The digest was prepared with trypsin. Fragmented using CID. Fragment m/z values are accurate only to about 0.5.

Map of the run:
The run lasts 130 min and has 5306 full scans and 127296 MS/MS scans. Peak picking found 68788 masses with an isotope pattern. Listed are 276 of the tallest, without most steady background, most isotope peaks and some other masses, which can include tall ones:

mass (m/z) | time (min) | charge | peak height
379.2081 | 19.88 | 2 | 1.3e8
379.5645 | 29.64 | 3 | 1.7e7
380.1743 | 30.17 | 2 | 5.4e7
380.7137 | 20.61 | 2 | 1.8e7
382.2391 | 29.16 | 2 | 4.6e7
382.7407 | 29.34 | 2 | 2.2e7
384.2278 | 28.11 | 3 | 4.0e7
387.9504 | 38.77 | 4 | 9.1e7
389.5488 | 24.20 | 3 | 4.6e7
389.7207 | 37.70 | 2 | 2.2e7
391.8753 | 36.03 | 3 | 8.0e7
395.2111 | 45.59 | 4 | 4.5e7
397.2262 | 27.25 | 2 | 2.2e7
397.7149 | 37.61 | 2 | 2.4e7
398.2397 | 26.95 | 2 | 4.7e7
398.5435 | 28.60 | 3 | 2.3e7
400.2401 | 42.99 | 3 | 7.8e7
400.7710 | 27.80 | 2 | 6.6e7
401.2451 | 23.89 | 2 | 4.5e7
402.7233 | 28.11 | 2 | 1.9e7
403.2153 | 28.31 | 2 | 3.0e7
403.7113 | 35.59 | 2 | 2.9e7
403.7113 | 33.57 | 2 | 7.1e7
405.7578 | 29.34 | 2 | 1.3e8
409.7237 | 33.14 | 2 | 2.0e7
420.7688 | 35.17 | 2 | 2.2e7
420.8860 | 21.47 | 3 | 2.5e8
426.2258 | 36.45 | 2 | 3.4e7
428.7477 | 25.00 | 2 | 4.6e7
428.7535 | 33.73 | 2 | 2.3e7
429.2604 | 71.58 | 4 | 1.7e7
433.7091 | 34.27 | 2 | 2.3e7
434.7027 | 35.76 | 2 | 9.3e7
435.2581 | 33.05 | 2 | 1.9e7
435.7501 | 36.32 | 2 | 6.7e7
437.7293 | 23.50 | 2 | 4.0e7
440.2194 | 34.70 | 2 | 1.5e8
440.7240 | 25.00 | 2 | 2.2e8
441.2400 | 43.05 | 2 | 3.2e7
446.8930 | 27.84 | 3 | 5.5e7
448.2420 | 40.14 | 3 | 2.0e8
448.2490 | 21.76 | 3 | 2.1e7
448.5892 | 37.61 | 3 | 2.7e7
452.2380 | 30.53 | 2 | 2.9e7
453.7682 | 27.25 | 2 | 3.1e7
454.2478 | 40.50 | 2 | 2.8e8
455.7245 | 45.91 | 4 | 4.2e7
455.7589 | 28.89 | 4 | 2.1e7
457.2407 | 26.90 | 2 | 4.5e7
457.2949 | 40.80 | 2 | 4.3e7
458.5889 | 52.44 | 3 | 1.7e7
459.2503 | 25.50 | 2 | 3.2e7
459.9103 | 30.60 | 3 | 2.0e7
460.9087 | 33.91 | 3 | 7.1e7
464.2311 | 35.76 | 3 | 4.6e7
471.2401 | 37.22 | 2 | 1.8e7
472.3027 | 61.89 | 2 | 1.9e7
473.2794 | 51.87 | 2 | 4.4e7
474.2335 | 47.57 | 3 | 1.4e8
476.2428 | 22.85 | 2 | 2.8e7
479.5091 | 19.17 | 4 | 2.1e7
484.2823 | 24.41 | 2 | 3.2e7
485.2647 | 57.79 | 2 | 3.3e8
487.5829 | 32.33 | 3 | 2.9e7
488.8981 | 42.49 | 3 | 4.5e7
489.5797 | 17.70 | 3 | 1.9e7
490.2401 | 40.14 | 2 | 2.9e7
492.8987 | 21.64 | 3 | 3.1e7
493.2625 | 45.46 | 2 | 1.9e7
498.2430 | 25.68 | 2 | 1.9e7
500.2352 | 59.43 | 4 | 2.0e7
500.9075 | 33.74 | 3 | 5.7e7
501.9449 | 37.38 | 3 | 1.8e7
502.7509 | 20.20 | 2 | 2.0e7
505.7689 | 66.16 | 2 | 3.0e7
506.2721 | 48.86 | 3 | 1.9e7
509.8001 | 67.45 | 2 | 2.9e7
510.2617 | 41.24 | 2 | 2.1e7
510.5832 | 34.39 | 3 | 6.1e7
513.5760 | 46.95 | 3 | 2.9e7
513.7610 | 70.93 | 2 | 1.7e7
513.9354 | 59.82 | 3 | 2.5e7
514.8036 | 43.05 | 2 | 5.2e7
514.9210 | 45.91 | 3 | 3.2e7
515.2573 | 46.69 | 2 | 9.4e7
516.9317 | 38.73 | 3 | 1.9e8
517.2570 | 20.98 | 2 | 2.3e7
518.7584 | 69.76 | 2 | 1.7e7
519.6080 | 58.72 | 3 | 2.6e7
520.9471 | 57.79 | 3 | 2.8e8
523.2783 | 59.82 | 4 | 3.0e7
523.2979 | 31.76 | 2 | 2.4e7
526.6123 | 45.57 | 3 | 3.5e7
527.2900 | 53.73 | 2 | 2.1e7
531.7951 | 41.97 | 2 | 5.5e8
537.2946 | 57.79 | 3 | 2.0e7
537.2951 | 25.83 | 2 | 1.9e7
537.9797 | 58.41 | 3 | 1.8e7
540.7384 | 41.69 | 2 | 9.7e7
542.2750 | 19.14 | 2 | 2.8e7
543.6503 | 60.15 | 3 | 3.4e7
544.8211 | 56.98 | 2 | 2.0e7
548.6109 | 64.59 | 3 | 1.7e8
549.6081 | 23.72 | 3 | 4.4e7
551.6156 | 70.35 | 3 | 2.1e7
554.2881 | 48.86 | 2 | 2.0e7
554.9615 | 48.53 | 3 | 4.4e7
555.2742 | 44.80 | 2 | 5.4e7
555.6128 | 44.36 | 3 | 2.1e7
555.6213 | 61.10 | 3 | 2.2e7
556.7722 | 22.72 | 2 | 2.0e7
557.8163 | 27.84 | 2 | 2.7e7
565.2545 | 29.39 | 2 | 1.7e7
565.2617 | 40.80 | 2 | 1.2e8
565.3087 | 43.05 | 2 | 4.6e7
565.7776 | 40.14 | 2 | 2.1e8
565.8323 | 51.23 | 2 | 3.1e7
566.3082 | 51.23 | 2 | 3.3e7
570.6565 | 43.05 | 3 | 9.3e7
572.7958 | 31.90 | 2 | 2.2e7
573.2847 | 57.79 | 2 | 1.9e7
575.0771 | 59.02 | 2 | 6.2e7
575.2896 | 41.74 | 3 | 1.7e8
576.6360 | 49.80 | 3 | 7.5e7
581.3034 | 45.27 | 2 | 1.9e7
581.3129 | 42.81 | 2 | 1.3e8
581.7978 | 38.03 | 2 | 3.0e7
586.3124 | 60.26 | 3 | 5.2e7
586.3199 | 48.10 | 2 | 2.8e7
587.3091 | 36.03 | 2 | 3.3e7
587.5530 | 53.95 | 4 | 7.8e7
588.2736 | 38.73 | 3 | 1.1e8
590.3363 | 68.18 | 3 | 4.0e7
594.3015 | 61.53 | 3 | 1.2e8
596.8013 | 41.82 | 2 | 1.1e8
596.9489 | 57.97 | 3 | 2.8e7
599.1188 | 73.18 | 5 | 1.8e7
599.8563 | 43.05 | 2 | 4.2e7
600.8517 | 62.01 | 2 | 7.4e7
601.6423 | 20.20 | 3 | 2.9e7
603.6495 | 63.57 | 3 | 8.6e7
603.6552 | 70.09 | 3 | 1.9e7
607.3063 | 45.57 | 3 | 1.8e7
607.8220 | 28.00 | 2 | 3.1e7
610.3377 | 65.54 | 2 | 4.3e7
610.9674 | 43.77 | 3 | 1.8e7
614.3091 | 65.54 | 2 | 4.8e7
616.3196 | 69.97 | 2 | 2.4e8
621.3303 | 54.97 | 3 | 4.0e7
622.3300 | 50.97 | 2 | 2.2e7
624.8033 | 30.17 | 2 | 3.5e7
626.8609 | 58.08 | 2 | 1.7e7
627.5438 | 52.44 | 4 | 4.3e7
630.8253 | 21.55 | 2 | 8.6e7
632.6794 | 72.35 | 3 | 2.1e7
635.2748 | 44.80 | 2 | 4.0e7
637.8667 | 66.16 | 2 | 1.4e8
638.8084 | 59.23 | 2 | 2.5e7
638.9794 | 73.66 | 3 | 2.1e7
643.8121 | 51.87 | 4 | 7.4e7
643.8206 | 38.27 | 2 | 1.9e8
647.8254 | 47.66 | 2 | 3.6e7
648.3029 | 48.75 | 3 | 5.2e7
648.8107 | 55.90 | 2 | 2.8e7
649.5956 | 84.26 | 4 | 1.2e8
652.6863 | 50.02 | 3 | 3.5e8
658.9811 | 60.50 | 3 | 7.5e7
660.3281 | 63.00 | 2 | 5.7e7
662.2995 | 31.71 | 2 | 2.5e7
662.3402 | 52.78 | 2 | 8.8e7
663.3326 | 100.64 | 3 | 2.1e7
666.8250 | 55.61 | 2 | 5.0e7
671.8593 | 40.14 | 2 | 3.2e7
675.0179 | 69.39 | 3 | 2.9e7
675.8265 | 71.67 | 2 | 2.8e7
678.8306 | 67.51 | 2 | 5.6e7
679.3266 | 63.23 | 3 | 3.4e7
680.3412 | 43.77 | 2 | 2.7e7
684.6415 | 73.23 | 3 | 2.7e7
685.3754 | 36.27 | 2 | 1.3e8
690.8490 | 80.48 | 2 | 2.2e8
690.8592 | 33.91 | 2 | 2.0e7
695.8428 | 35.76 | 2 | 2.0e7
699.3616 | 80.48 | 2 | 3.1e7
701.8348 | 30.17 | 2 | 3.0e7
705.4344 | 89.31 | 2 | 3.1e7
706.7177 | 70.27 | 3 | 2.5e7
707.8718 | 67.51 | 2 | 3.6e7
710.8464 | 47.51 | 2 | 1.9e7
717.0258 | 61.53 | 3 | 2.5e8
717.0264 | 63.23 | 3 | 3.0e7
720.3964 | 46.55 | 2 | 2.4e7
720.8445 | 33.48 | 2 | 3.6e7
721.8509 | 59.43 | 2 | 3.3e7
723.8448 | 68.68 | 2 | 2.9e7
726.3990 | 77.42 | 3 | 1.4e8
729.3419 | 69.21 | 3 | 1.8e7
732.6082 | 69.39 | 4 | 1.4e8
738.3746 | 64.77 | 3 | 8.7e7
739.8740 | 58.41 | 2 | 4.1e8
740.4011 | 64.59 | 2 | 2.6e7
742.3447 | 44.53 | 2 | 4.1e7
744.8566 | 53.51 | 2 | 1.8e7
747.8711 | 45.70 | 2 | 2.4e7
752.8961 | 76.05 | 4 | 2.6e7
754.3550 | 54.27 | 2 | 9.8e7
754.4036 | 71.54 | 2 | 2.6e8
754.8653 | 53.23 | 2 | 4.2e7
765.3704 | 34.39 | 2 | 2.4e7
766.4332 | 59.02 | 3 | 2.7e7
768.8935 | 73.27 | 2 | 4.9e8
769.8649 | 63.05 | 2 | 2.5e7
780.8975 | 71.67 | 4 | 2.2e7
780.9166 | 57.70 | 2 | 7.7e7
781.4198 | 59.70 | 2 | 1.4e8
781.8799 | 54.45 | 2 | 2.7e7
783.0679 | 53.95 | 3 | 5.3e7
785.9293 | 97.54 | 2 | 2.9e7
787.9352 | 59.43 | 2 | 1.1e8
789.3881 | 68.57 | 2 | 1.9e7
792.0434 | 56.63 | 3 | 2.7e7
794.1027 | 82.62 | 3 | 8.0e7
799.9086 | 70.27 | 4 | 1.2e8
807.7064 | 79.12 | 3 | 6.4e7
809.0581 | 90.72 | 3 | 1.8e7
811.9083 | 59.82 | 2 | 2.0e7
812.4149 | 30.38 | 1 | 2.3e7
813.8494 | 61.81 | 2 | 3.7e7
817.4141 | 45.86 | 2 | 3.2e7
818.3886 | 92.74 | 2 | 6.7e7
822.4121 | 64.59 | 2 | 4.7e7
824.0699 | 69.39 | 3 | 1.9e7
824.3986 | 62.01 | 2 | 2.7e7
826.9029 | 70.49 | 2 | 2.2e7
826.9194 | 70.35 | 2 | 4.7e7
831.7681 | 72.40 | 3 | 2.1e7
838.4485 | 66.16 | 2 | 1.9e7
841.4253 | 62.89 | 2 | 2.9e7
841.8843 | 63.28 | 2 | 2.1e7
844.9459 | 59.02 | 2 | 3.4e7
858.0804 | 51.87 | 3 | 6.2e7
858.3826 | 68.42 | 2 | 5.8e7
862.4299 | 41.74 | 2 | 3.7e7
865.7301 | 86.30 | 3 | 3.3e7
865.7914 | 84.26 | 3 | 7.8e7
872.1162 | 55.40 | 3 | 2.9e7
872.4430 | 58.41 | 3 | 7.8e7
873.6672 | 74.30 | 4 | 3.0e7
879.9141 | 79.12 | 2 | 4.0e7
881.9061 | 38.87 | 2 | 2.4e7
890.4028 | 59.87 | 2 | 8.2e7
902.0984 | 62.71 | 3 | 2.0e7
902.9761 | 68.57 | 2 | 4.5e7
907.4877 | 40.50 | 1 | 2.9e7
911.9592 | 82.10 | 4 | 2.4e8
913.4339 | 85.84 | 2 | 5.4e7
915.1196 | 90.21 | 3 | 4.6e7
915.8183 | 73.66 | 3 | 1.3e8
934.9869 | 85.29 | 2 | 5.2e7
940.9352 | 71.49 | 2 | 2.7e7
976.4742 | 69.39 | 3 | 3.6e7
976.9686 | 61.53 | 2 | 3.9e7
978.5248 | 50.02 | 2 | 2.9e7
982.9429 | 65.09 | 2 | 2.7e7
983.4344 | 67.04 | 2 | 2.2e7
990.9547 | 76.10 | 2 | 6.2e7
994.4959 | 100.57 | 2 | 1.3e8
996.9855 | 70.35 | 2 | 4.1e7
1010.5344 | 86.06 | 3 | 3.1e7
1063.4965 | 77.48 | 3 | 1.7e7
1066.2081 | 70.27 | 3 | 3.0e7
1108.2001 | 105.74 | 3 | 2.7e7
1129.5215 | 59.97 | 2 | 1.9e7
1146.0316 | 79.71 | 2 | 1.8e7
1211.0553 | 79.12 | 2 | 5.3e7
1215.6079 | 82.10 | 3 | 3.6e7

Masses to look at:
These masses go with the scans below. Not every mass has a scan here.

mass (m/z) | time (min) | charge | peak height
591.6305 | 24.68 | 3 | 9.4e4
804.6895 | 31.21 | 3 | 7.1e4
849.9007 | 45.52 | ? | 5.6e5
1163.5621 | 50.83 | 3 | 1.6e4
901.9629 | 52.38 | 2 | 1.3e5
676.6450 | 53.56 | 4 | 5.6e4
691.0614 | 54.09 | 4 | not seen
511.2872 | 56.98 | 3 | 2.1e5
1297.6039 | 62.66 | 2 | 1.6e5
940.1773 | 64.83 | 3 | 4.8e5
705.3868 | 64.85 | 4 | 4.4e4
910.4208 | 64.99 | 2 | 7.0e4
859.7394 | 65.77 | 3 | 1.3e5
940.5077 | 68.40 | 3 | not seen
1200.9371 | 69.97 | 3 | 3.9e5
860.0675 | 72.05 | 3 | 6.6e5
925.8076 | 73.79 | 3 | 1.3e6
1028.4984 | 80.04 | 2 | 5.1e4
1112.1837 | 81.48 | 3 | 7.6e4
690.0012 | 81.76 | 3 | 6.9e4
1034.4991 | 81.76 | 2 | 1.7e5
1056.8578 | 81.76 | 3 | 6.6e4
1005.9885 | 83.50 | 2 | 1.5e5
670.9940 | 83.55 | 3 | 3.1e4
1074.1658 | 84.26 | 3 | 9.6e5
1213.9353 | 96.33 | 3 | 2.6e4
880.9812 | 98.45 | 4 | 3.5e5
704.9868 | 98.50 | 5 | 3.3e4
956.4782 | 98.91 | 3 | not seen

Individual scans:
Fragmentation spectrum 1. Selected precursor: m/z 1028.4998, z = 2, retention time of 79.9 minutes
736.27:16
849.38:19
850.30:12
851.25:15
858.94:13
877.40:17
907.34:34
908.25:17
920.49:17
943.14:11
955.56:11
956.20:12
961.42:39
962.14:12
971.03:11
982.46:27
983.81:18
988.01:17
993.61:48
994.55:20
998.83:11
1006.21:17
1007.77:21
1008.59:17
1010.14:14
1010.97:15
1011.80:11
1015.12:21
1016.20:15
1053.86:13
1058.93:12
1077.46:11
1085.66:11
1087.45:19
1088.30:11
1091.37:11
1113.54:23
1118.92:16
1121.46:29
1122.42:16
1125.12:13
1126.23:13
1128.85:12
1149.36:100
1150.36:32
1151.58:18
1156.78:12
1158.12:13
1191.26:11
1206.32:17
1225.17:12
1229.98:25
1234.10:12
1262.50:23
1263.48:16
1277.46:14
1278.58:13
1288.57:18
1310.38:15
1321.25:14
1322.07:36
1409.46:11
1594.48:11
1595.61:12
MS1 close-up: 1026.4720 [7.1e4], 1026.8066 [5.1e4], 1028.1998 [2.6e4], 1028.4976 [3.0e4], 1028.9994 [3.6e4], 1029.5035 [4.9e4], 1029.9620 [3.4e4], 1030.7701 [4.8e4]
Sequence: IEFEQFLPM(+15.99)MQAISNNK
Estimated probability: 0.45
Next best: IEFEQFLPMM(+15.99)QAISNNK [0.45]
Fragment matches (best match): 1149.36: y(10), 1262.50: y(11), 1409.46: y(12), 907.34: b(7), 1594.48: b(13), 908.25: b(7) 13C, 1150.36: y(10) 13C, 1263.48: y(11) 13C, 1595.61: b(13) 13C

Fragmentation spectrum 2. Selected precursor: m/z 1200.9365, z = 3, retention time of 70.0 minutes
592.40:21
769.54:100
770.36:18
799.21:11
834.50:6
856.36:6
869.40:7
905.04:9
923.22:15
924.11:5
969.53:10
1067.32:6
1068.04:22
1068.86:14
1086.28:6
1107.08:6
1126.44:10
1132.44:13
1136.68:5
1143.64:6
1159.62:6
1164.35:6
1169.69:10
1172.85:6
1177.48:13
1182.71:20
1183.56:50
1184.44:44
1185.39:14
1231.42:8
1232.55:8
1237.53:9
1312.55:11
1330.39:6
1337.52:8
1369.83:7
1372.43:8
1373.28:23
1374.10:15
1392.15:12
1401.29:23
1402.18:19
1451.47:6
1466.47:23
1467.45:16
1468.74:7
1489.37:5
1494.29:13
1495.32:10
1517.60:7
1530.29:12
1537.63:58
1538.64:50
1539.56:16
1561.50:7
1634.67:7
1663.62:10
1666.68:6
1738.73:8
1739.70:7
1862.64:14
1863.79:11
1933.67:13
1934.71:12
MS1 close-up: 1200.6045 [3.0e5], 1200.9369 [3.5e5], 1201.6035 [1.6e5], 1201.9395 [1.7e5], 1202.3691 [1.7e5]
Sequence: VSAVNAAGEGPPGETEPVTVAEPQEPPTVELDVSVK selected as M+1
Estimated probability: 0.85
Fragment matches: 1086.28: y(10), 1183.56: y(11), 592.40: y(11) 2+, 1312.55: y(12), 1537.63: y(14), 769.54: y(14) 2+, 1666.68: y(15), 869.40: y(16) 2+, 969.53: y(18) 2+, 1068.04: y(20) 2+, 1132.44: y(21) 2+, 1182.71: y(22) 2+, 1372.43: y(26) 2+, 1401.29: y(27) 2+, 1494.29: y(29) 2+, 799.21: b(9), 856.36: b(10), 1337.52: b(15), 1466.47: b(16), 1862.64: b(20), 1933.67: b(21), 1392.15: y(27)-H2O 2+, 1184.44: y(11) 13C, 1467.45: b(16) 13C, 1538.64: y(14) 13C, 1863.79: b(20) 13C, 1934.71: b(21) 13C

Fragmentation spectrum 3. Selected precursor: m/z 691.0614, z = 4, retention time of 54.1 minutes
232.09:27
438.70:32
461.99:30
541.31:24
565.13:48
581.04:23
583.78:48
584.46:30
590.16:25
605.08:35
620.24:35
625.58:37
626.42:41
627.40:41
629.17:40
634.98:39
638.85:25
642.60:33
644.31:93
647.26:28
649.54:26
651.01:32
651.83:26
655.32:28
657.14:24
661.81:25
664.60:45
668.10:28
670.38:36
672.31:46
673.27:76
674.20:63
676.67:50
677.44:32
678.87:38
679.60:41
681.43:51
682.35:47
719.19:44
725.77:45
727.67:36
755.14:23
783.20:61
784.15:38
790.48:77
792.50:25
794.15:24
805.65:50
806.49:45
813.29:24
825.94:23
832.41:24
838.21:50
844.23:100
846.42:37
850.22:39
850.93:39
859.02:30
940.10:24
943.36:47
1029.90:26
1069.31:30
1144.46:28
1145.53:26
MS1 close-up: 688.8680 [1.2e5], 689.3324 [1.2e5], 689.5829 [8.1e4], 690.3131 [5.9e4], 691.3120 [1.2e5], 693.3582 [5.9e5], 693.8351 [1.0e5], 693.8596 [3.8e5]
Sequence: ASGEHVTEEEIESLMKDGDKNN(+0.98)DGR
Estimated probability: 0.55
Next best: ASGEHVTEEEIESLMKDGDKN(+0.98)NDGR [0.40]
Fragment matches (best match): 232.09: y(2), 461.99: y(4), 725.77: y(13) 2+, 790.48: y(14) 2+, 565.13: y(15) 3+, 581.04: b(6), 1069.31: b(10), 943.36: b(17) 2+, 1029.90: b(19) 2+, 844.23: b(23) 3+, 647.26: b(12)-H2O 2+

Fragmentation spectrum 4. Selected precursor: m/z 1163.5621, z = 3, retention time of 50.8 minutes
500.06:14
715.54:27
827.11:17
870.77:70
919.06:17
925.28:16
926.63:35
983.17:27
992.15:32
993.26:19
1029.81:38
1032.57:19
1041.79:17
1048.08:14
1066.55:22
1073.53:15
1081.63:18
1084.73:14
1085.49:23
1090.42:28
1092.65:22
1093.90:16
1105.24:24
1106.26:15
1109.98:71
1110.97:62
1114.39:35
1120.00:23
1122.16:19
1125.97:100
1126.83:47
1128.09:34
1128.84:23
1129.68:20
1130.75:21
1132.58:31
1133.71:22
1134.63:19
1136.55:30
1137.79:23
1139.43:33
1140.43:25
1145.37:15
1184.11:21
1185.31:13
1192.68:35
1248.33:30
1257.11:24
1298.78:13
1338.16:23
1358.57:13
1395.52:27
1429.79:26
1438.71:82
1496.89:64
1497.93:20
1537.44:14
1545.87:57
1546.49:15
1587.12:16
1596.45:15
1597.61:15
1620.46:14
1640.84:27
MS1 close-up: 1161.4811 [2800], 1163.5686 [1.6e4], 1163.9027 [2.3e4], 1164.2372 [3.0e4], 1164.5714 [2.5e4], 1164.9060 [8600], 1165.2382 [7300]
Sequence: IPSTVDSNYQQSSVNQPVN(+0.98)AMSSQAANARPTPK
Estimated probability: 0.55
Next best: IPSTVDSNYQQSSVN(+0.98)QPVNAMSSQAANARPTPK [0.15]; IPSTVDSNYQQSSVNQ(+0.98)PVNAMSSQAANARPTPK [0.15]
Fragment matches (best match): 1358.57: y(13), 1429.79: y(14), 715.54: y(14) 2+, 870.77: y(17) 2+, 992.15: y(19) 2+, 1041.79: y(20) 2+, 1085.49: y(21) 2+, 1128.84: y(22) 2+, 1192.68: y(23) 2+, 1257.11: y(24) 2+, 1338.16: y(25) 2+, 1395.52: y(26) 2+, 1438.71: y(27) 2+, 1545.87: y(29) 2+, 1596.45: y(30) 2+, 1093.90: y(31) 3+, 1125.97: y(32) 3+, 983.17: y(19)-H2O 2+

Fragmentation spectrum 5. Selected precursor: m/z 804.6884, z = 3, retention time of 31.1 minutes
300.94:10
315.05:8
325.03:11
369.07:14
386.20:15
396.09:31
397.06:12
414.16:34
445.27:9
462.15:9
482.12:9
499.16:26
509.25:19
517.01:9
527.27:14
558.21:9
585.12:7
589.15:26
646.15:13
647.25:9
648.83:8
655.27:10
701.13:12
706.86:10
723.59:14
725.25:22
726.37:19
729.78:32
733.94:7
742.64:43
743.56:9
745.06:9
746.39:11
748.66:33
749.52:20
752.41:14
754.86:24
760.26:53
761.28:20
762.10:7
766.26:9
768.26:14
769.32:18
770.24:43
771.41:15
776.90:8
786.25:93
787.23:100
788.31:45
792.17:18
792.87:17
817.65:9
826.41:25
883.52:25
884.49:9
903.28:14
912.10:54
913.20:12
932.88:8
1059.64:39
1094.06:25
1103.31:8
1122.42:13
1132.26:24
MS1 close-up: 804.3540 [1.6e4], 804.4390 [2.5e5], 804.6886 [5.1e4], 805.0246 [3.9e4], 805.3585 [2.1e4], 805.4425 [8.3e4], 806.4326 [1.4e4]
Sequence: ETSLHSPSNTSASHSQGGGPPTSGM selected as M+1
Estimated probability: 0.80
Fragment matches: 589.15: y(6), 646.15: y(7), 760.26: y(9), 729.78: y(16) 2+, 787.23: y(17) 2+, 655.27: b(6), 752.41: b(7), 826.41: b(16) 2+, 883.52: b(18) 2+, 912.10: b(19) 2+, 1059.64: b(22) 2+, 706.86: b(22) 3+, 1103.31: b(23) 2+, 761.28: y(9) 13C

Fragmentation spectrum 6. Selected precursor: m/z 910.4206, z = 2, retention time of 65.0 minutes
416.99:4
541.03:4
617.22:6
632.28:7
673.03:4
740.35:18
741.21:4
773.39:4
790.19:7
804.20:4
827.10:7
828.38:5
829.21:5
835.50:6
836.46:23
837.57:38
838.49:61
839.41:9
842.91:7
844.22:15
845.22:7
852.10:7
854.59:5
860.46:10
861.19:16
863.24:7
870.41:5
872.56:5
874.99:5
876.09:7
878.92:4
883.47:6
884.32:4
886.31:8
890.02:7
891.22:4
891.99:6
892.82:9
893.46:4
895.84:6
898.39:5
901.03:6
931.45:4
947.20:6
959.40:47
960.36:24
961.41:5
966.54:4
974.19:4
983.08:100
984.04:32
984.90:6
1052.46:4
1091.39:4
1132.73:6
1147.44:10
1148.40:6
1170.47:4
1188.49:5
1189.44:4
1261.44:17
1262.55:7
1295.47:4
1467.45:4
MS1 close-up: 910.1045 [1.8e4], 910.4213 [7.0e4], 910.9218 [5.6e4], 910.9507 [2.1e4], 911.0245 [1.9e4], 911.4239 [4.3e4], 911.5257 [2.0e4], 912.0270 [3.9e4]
Sequence: DENSINGMPNMTVELR
Estimated probability: 0.90
Fragment matches: 416.99: y(3), 617.22: y(5), 959.40: y(8), 1147.44: y(10), 1261.44: y(11), 673.03: b(6), 861.19: b(8), 541.03: b(5)-H2O, 844.22: b(8)-NH3 or y(7)-H2O, 960.36: y(8) 13C, 1148.40: y(10) 13C, 1262.55: y(11) 13C

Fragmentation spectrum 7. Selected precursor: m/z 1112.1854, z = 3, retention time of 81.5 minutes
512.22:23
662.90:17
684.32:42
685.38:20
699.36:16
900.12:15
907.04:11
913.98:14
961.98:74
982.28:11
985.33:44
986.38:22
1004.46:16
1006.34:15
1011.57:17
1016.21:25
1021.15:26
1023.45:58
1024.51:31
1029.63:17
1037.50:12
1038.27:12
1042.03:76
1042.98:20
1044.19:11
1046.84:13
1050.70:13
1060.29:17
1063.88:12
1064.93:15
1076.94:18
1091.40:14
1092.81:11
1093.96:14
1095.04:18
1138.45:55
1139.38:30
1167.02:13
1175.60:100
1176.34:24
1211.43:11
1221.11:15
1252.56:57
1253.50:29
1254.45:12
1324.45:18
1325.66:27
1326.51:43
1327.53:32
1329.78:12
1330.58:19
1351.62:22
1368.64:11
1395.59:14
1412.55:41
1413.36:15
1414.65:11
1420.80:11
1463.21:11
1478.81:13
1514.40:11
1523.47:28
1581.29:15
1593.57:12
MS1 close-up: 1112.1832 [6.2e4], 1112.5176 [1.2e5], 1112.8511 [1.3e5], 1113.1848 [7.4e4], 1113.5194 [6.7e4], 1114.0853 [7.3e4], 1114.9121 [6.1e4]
Sequence: ALGALVDNC(+57.02)APGLC(+57.02)PDWEAWDPNQPVQNAR
Estimated probability: 0.90
Fragment matches: 684.32: y(6), 1023.45: y(9), 512.22: y(9) 2+, 1138.45: y(10), 1324.45: y(11), 662.90: y(11) 2+, 1395.59: y(12), 961.98: y(16) 2+, 1042.03: y(17) 2+, 1175.60: y(20) 2+, 1211.43: y(21) 2+, 985.33: b(10), 1252.56: b(13), 1412.55: b(14), 1326.51: b(24) 2+, 1006.34: b(19) 2+ or y(9)-NH3, 685.38: y(6) 13C, 986.38: b(10) 13C, 1024.51: y(9) 13C, 1253.50: b(13) 13C, 1413.36: b(14) 13C

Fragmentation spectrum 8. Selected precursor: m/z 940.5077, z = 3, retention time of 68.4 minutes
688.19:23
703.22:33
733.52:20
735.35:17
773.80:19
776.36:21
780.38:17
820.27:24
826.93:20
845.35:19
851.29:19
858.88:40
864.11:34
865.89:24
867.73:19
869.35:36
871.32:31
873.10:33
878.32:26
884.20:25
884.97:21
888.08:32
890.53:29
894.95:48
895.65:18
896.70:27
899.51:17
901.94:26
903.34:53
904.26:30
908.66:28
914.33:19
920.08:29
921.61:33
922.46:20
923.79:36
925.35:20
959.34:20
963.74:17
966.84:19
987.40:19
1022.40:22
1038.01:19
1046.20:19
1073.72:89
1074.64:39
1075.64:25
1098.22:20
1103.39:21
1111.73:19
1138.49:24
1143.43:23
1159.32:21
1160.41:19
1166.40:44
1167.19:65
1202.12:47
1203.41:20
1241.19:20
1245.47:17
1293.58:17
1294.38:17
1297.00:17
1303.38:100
Sequence: LTN(+0.98)SAGEATETLNVIVLDKPGPPTGPVK
Estimated probability: 0.45
Next best: LTNSAGEATETLNVIVLDKPGPPTGPVK selected as M+1 [0.20]; LTNSAGEATETLN(+0.98)VIVLDKPGPPTGPVK [0.10]
Fragment matches (best match): 1038.01: y(20) 2+, 1073.72: y(21) 2+, 1166.40: y(23) 2+, 1202.12: y(24) 2+, 1303.38: y(26) 2+, 869.35: y(26) 3+, 1111.73: b(22) 2+

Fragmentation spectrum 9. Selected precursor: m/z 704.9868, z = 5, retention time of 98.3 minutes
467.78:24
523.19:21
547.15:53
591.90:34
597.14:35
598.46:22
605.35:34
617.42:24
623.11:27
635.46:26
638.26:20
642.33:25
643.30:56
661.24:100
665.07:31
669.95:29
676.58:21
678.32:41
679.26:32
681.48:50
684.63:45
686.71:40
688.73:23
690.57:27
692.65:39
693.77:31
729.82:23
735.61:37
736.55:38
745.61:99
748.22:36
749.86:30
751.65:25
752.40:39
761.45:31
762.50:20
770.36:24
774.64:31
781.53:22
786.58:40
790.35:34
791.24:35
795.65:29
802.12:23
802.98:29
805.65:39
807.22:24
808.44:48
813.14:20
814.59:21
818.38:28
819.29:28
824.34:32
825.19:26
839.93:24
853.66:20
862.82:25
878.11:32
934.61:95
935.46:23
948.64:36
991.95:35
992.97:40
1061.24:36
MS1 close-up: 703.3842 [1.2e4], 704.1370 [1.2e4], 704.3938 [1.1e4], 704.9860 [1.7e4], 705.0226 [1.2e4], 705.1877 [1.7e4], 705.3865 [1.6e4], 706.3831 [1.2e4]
Sequence: IIAPPERKYSVWIGGSILASLSTFQQMWITK
Estimated probability: 0.90
Fragment matches: 547.15: y(4), 678.32: y(5), 467.78: y(7) 2+, 635.46: y(10) 2+, 878.11: b(16) 2+, 751.65: b(21) 3+, 934.61: b(17) 2+ or y(7)

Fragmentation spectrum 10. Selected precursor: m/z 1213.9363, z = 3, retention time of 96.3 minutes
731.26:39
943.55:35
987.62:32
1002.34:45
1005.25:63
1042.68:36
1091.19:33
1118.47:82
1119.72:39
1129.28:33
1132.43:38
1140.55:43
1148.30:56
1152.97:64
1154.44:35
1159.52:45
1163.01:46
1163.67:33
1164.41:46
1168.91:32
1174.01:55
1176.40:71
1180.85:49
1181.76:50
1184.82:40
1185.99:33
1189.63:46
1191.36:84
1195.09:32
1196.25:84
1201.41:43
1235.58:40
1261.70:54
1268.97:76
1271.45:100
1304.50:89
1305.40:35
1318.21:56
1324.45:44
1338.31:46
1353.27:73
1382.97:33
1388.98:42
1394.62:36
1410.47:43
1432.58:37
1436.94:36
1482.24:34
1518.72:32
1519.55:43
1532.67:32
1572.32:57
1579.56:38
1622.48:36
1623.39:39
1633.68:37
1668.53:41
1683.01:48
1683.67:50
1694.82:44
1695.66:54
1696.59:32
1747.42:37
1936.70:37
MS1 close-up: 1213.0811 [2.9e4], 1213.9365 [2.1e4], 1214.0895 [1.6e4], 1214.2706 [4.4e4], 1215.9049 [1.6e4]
Sequence: FVQIC(+57.02)KEEDFMQLSPQELISVISNDSLNVEK
Estimated probability: 0.90
Fragment matches: 1005.25: y(9), 1118.47: y(10), 1304.50: y(12), 1432.58: y(25) 2+, 1668.53: b(13), 1168.91: b(19) 2+, 1261.70: b(21) 2+, 1318.21: b(22) 2+, 1519.55: b(26) 2+, 1683.01: b(29) 2+, 1633.68: y(28) 2+ or b(28) 2+, 1305.40: y(12) 13C

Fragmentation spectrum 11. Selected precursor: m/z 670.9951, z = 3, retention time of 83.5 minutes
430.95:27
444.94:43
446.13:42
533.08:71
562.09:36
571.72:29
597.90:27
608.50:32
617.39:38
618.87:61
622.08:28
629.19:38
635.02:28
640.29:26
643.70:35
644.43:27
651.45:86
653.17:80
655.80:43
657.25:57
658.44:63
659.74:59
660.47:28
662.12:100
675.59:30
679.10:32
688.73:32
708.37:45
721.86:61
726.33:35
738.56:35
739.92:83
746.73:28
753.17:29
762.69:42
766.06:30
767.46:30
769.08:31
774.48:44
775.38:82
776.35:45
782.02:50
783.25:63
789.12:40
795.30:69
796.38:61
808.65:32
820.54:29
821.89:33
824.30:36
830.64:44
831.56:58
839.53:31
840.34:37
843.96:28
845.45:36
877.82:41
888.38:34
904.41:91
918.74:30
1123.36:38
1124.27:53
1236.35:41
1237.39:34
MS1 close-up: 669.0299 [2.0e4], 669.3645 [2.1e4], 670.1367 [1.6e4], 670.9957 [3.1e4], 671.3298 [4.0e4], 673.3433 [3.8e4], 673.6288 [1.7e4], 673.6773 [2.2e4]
Sequence: GAGAYICGEETALIESIEGK
Estimated probability: 0.99
Fragment matches: 662.12: y(6), 775.38: y(7), 888.38: y(8), 659.74: y(12) 2+, 688.73: y(13) 2+, 877.82: y(16) 2+, 1123.36: b(12), 562.09: b(12) 2+, 1236.35: b(13), 618.87: b(13) 2+, 675.59: b(14) 2+, 783.25: b(16) 2+, 904.41: b(18) 2+, 533.08: y(5) or b(6), 739.92: y(14) 2+ or b(15) 2+, 776.35: y(7) 13C, 1237.39: b(13) 13C

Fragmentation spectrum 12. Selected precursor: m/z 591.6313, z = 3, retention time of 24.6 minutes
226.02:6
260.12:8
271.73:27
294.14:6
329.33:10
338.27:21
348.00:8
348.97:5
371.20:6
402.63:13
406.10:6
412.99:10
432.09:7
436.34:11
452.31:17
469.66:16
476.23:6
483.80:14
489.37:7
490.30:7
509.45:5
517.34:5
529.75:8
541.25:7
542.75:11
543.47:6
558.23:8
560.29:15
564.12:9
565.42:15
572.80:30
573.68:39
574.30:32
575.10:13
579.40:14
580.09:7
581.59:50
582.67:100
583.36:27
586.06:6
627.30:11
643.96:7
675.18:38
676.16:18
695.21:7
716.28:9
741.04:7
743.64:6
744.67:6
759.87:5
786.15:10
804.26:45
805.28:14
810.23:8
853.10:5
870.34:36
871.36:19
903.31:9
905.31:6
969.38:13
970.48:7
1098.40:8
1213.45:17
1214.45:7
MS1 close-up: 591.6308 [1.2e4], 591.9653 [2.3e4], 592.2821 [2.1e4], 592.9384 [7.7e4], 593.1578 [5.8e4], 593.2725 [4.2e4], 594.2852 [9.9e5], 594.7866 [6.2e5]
Sequence: VRELENEVEN(+0.98)EQKR
Estimated probability: 0.90
Next best: VRELENEVENEQ(+0.98)KR [0.05]
Fragment matches (best match): 560.29: y(4), 675.18: y(5), 338.27: y(5) 2+, 804.26: y(6), 402.63: y(6) 2+, 903.31: y(7), 452.31: y(7) 2+, 573.68: y(9) 2+, 695.21: y(11) 2+, 627.30: b(5), 371.20: b(6) 2+, 870.34: b(7), 969.38: b(8), 1098.40: b(9), 1213.45: b(10), 476.23: b(8)-H2O 2+, 676.16: y(5) 13C, 805.28: y(6) 13C, 871.36: b(7) 13C, 970.48: b(8) 13C, 1214.45: b(10) 13C

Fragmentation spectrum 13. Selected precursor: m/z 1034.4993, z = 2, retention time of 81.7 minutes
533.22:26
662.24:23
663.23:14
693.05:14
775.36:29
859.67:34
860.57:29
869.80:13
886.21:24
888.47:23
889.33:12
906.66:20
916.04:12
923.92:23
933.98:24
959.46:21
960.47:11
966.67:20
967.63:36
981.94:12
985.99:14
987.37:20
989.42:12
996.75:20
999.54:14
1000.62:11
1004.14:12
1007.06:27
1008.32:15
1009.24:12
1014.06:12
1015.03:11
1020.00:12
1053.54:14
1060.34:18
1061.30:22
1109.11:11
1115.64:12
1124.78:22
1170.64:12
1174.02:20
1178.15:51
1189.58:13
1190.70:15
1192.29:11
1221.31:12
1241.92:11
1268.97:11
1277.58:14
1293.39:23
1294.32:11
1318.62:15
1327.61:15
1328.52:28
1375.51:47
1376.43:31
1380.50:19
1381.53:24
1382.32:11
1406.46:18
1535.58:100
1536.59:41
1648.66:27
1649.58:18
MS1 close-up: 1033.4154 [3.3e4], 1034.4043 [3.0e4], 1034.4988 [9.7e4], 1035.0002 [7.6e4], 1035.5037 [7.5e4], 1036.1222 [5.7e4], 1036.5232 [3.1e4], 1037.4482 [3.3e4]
Relative to scan 11, the neutral mass is about 57.02 Da heavier. The peaks in common include that scan's y(6), y(7) and y(8). Moved by the same mass: scan 11's b(13) to 1293.39.
Sequence: GAGAYIC(+57.02)GEETALIESIEGK
Estimated probability: 0.99
Fragment matches: 662.24: y(6), 775.36: y(7), 888.47: y(8), 959.46: y(9), 1189.58: y(11), 1318.62: y(12), 1375.51: y(13), 1648.66: y(15), 1008.32: b(10), 1293.39: b(13), 1406.46: b(14), 533.22: y(5) or b(6), 1535.58: y(14) or b(15), 889.33: y(8) 13C, 960.47: y(9) 13C, 1009.24: b(10) 13C, 1294.32: b(13) 13C, 1376.43: y(13) 13C, 1649.58: y(15) 13C

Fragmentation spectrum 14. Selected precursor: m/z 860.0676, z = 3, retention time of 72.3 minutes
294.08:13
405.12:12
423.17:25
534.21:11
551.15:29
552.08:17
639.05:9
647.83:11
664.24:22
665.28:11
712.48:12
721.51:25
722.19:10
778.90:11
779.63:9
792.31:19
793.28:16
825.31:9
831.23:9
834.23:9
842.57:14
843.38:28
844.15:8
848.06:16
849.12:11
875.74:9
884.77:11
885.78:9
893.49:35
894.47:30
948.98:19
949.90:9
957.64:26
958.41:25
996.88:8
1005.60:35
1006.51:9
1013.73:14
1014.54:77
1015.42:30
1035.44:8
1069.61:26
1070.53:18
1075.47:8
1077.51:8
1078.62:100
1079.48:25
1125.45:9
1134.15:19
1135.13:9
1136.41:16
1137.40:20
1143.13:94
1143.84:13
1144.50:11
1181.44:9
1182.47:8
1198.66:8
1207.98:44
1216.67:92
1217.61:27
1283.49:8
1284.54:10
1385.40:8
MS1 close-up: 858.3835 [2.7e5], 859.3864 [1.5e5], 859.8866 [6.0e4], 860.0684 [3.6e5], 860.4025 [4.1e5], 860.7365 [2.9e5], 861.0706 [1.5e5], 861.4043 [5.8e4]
Sequence: RAGAEGSSNVFSMFDQTQ(+0.98)IQEFK
Estimated probability: 0.45
Next best: RAGAEGSSNVFSMFDQ(+0.98)TQIQEFK [0.20]; RAGAEGSSNVFSMFDQTQIQ(+0.98)EFK [0.15]; RAGAEGSSN(+0.98)VFSMFDQTQIQEFK [0.10]
Fragment matches (best match): 294.08: y(2), 423.17: y(3), 551.15: y(4), 664.24: y(5), 793.28: y(6), 1137.40: y(9), 1284.54: y(10), 825.31: y(13) 2+, 647.83: b(13) 2+, 721.51: b(14) 2+, 778.90: b(15) 2+, 893.49: b(17) 2+, 1014.54: b(19) 2+, 1078.62: b(20) 2+, 1143.13: b(21) 2+, 1216.67: b(22) 2+, 405.12: y(3)-H2O, 948.98: b(18)-H2O 2+, 1005.60: b(19)-H2O 2+, 1069.61: b(20)-H2O 2+, 1134.15: b(21)-H2O 2+, 1207.98: b(22)-H2O 2+ or b(22)-NH3 2+, 665.28: y(5) 13C

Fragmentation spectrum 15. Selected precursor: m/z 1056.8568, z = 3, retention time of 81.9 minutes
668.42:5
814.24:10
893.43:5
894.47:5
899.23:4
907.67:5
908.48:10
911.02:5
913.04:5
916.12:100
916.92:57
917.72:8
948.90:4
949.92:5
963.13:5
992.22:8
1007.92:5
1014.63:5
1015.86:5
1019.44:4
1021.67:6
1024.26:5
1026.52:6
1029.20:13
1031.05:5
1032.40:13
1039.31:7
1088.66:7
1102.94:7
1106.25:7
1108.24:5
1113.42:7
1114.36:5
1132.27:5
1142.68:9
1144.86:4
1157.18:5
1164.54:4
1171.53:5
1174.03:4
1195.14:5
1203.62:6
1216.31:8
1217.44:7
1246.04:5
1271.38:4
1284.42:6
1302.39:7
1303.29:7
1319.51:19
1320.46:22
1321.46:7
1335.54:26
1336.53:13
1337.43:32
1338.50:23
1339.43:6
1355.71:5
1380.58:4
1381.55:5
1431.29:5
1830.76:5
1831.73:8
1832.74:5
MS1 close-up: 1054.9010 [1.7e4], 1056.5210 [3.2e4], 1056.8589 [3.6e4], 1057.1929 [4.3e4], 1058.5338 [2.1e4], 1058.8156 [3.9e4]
Sequence: QDEIEHLQASSVPPDSVPSLQSMGFLLDK selected as M+1
Estimated probability: 0.60
Fragment matches: 1335.54: y(12), 668.42: y(12) 2+, 916.12: y(17) 2+, 1337.43: b(12), 893.43: y(8)-NH3, 1319.51: b(12)-H2O, 1320.46: b(12)-NH3, 1321.46: b(12)-NH3 13C, 1336.53: y(12) 13C, 1338.50: b(12) 13C

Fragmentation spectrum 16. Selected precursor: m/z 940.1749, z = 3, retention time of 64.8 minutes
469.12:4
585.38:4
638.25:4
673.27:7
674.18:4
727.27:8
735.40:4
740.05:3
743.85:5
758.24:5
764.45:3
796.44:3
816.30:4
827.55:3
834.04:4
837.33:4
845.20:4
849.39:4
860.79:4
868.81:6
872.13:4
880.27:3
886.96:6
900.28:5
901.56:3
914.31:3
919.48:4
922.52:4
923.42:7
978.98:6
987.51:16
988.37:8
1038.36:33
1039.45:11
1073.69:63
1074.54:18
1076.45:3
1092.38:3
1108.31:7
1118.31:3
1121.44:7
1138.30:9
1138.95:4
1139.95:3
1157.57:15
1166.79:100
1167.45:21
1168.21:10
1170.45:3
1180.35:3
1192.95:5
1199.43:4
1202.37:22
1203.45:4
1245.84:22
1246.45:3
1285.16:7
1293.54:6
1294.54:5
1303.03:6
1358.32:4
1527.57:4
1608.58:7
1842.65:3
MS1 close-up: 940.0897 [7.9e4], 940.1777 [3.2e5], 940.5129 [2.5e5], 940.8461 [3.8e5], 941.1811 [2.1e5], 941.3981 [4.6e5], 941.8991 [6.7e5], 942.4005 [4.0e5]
Sequence: LTNSAGEATETLNVIVLDKPGPPTGPVK
Estimated probability: 0.90
Fragment matches: 849.39: y(9), 987.51: y(19) 2+, 1038.36: y(20) 2+, 1073.69: y(21) 2+, 1138.30: y(22) 2+, 1166.79: y(23) 2+, 1202.37: y(24) 2+, 1245.84: y(25) 2+, 673.27: b(7), 845.20: b(9), 735.40: y(8)-NH3, 1157.57: y(23)-H2O 2+, 727.27: b(8)-NH3

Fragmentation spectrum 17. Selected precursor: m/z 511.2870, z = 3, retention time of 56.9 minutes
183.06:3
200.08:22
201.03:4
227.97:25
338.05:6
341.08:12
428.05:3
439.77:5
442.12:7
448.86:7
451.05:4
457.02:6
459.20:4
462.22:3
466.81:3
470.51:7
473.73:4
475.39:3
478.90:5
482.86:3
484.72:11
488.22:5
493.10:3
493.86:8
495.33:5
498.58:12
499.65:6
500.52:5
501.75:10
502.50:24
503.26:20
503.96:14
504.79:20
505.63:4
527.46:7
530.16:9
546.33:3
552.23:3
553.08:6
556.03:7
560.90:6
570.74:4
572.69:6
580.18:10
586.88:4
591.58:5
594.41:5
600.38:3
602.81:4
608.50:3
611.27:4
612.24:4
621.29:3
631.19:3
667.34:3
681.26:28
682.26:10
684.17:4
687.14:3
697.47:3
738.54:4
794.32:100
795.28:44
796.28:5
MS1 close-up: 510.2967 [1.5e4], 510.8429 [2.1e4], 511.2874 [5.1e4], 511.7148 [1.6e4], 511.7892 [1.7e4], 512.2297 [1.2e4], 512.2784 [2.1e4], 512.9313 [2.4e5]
Sequence: PSRWPGVAGPPALAR
Estimated probability: 0.45
Next best: EALRAATMEVKVGR selected as M+1 [0.10]
Fragment matches (best match): 681.26: b(6) or y(7)

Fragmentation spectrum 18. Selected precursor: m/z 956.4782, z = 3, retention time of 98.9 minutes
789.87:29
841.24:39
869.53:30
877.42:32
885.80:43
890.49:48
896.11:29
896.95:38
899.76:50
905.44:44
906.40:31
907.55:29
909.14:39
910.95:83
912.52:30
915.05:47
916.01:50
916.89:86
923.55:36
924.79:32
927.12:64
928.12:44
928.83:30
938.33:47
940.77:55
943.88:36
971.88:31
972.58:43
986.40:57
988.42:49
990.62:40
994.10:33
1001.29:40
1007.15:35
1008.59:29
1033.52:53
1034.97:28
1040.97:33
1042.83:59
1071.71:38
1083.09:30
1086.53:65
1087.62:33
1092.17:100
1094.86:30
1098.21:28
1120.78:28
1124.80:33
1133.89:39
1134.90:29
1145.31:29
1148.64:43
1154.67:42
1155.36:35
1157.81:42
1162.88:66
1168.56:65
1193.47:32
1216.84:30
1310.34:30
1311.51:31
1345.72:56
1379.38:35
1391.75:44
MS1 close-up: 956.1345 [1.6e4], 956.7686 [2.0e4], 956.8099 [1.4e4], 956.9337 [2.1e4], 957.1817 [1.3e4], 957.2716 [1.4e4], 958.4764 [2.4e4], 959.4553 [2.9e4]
Sequence: GQGNWGPPGGEMTFSIPTHKC(+57.02)GLVIGR(+14.02)
Estimated probability: 0.20
Next best: GQGNWGPPGGEMTFSIPTHK(+14.02)C(+57.02)GLVIGR [0.10]
Fragment matches (best match): 1154.67: y(10), 916.01: y(16) 2+, 1168.56: b(12), 1120.78: b(21) 2+

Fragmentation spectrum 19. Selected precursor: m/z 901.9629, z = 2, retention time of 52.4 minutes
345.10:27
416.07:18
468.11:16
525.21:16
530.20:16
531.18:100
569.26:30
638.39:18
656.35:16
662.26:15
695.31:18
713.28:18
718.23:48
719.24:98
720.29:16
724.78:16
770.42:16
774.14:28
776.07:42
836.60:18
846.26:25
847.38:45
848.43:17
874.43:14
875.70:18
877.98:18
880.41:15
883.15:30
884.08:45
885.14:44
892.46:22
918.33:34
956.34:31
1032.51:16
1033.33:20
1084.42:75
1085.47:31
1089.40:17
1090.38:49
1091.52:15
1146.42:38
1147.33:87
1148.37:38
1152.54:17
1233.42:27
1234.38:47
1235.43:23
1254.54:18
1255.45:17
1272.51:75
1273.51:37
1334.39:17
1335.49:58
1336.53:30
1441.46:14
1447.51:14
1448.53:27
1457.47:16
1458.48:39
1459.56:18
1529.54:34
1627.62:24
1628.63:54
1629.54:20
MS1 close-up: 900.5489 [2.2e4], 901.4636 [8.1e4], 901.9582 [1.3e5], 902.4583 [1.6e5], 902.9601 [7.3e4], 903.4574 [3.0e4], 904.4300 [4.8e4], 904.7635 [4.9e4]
Sequence: AIAVLTSGGDAQGMN(+0.98)AAVR
Estimated probability: 0.75
Next best: AIAVLTSGGDAQ(+0.98)GMNAAVR [0.10]
Fragment matches (best match): 345.10: y(3), 416.07: y(4), 531.18: y(5), 662.26: y(6), 719.24: y(7), 847.38: y(8), 918.33: y(9), 1033.33: y(10), 1090.38: y(11), 1147.33: y(12), 1234.38: y(13), 1335.49: y(14), 1448.53: y(15), 724.78: y(15) 2+, 468.11: b(5), 569.26: b(6), 656.35: b(7), 713.28: b(8), 770.42: b(9), 956.34: b(11), 1084.42: b(12), 1272.51: b(14), 1458.48: b(16), 1529.54: b(17), 1628.63: b(18), 638.39: b(7)-H2O, 695.31: b(8)-H2O, 1254.54: b(14)-H2O, 1441.46: b(16)-NH3, 720.29: y(7) 13C, 848.43: y(8) 13C, 1085.47: b(12) 13C, 1091.52: y(11) 13C, 1148.37: y(12) 13C, 1235.43: y(13) 13C, 1273.51: b(14) 13C, 1336.53: y(14) 13C, 1459.56: b(16) 13C, 1629.54: b(18) 13C

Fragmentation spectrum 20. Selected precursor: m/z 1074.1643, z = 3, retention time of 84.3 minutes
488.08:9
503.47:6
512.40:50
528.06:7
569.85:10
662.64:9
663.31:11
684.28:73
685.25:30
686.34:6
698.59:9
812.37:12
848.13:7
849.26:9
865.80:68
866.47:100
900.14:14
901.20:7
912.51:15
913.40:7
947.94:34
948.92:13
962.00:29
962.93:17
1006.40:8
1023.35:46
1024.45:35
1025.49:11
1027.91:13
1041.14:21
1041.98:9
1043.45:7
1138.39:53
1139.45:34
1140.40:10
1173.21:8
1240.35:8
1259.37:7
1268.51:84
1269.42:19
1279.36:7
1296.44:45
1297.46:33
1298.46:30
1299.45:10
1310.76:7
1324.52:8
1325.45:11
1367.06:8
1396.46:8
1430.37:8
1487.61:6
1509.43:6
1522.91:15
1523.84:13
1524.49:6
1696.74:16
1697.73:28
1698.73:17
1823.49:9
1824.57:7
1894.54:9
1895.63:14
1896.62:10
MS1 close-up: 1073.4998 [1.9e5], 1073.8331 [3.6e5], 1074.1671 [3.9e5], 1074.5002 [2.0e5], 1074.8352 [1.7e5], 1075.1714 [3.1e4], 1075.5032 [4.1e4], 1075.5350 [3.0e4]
Compared with scan 7, this peptide measures about 114.06 Da lighter. The peaks in common include scan 7's y(6), y(9), y(9) 2+, y(10), y(11), y(11) 2+ and y(16) 2+.
Sequence: ALGALVDNCAPGLCPDWEAWDPNQPVQNAR
Estimated probability: 0.90
Fragment matches: 488.08: y(4), 684.28: y(6), 812.37: y(7), 1023.35: y(9), 512.40: y(9) 2+, 1138.39: y(10), 569.85: y(10) 2+, 1324.52: y(11), 662.64: y(11) 2+, 1524.49: y(13), 962.00: y(16) 2+, 1696.74: b(17), 849.26: b(17) 2+, 1367.06: b(26) 2+, 1006.40: y(9)-NH3, 698.59: b(15) 2+ or y(12) 2+, 685.25: y(6) 13C, 1024.45: y(9) 13C, 1139.45: y(10) 13C

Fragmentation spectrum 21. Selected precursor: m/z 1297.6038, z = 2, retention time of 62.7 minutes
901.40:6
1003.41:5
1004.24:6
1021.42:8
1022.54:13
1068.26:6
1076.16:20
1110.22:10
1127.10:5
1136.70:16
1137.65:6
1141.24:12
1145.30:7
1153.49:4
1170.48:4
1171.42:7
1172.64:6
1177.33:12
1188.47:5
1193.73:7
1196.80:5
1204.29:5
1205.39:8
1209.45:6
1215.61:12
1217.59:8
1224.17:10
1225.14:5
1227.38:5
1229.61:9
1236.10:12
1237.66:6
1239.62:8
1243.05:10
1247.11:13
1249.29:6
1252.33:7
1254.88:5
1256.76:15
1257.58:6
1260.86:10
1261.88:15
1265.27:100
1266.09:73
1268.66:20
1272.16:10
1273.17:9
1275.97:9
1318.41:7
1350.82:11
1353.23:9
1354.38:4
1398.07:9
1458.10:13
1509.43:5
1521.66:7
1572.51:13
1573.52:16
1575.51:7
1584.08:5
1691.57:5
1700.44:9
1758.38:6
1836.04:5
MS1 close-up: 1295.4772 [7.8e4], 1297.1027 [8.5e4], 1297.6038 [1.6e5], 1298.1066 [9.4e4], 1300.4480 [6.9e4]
Sequence: RAGAEGSSNVFSM(+15.99)FDQTQIQEFK selected as M+1
Estimated probability: 0.60
Fragment matches: 1021.42: y(8), 1136.70: y(9), 1572.51: b(15), 1224.17: b(22) 2+, 1003.41: y(8)-H2O, 1137.65: y(9) 13C, 1573.52: b(15) 13C

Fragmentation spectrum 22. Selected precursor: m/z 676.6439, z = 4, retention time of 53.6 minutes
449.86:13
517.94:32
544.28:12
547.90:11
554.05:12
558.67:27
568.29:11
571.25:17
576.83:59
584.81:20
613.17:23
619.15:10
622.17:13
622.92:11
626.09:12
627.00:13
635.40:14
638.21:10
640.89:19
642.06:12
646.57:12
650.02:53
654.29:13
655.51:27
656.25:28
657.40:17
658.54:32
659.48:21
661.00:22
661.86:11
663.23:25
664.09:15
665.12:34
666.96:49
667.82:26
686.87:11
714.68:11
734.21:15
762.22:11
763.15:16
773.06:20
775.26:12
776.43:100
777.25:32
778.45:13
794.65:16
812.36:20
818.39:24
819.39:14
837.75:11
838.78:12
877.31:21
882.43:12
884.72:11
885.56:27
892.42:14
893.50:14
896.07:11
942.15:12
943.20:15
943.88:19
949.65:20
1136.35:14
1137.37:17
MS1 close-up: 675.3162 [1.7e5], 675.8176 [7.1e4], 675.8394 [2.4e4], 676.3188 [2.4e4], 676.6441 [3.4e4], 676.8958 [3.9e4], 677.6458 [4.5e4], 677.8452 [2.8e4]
Sequence: SKRPIPISTTAPPIQSPLPVIPHQ(+0.98)K
Estimated probability: 0.25
Next best: SKRPIPISTTAPPIQ(+0.98)SPLPVIPHQK [0.20]
Fragment matches (best match): 776.43: y(14) 2+, 517.94: y(14) 3+, 576.83: b(11) 2+, 794.65: b(15) 2+, 943.20: b(18) 2+, 665.12: b(13)-H2O 2+

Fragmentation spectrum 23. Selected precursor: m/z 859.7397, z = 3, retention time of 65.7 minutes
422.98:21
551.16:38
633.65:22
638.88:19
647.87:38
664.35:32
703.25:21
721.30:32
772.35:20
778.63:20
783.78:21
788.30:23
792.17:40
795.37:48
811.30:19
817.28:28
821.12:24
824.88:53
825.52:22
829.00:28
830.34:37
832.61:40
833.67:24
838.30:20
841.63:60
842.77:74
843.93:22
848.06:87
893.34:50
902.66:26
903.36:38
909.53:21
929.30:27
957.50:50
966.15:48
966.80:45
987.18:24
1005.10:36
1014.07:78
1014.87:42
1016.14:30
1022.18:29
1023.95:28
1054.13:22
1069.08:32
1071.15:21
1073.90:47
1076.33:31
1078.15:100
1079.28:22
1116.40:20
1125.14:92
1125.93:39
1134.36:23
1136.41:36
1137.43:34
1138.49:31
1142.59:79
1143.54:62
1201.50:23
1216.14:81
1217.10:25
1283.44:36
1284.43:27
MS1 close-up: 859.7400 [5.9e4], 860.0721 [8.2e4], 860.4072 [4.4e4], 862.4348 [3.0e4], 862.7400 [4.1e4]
Sequence: RAGAEGSSNVFSMFDQTQIQEFK
Estimated probability: 0.99
Fragment matches: 422.98: y(3), 551.16: y(4), 664.35: y(5), 792.17: y(6), 893.34: y(7), 1136.41: y(9), 1283.44: y(10), 824.88: y(13) 2+, 830.34: b(9), 929.30: b(10), 1076.33: b(11), 647.87: b(13) 2+, 721.30: b(14) 2+, 778.63: b(15) 2+, 842.77: b(16) 2+, 957.50: b(18) 2+, 1014.07: b(19) 2+, 1078.15: b(20) 2+, 1142.59: b(21) 2+, 1216.14: b(22) 2+, 638.88: b(13)-H2O 2+, 1284.43: y(10) 13C

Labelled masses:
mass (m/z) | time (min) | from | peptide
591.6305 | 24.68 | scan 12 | VRELENEVEN(+0.98)EQKR (site uncertain)
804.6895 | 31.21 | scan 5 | ETSLHSPSNTSASHSQGGGPPTSGM selected as M+1 (uncertain)
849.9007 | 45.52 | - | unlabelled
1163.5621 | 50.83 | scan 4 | IPSTVDSNYQQSSVNQPVN(+0.98)AMSSQAANARPTPK (site uncertain)
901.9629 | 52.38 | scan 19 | AIAVLTSGGDAQGMN(+0.98)AAVR (site uncertain)
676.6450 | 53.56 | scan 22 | SKRPIPISTTAPPIQSPLPVIPHQ(+0.98)K (only a guess)
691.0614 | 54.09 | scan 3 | ASGEHVTEEEIESLMKDGDKNN(+0.98)DGR (site uncertain)
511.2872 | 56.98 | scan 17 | PSRWPGVAGPPALAR (only a guess)
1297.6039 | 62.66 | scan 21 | RAGAEGSSNVFSM(+15.99)FDQTQIQEFK selected as M+1 (uncertain)
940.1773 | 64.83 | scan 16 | LTNSAGEATETLNVIVLDKPGPPTGPVK
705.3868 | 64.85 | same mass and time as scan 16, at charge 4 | LTNSAGEATETLNVIVLDKPGPPTGPVK
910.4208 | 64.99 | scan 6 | DENSINGMPNMTVELR
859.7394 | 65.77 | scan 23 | RAGAEGSSNVFSMFDQTQIQEFK
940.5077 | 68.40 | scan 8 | LTN(+0.98)SAGEATETLNVIVLDKPGPPTGPVK (only a guess)
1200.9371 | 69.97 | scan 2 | VSAVNAAGEGPPGETEPVTVAEPQEPPTVELDVSVK selected as M+1
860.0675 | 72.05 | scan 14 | RAGAEGSSNVFSMFDQTQ(+0.98)IQEFK (site uncertain)
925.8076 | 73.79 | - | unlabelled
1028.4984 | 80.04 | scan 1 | IEFEQFLPM(+15.99)MQAISNNK (site uncertain)
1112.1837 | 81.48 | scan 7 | ALGALVDNC(+57.02)APGLC(+57.02)PDWEAWDPNQPVQNAR
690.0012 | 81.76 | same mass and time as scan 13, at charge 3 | GAGAYIC(+57.02)GEETALIESIEGK
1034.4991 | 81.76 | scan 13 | GAGAYIC(+57.02)GEETALIESIEGK
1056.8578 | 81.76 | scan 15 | QDEIEHLQASSVPPDSVPSLQSMGFLLDK selected as M+1 (uncertain)
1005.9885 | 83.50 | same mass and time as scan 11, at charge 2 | GAGAYICGEETALIESIEGK
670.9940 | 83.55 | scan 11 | GAGAYICGEETALIESIEGK
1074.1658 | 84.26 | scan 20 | ALGALVDNCAPGLCPDWEAWDPNQPVQNAR
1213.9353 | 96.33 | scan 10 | FVQIC(+57.02)KEEDFMQLSPQELISVISNDSLNVEK
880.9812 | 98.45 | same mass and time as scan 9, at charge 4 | IIAPPERKYSVWIGGSILASLSTFQQMWITK
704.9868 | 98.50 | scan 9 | IIAPPERKYSVWIGGSILASLSTFQQMWITK
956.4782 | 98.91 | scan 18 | GQGNWGPPGGEMTFSIPTHKC(+57.02)GLVIGR(+14.02) (only a guess)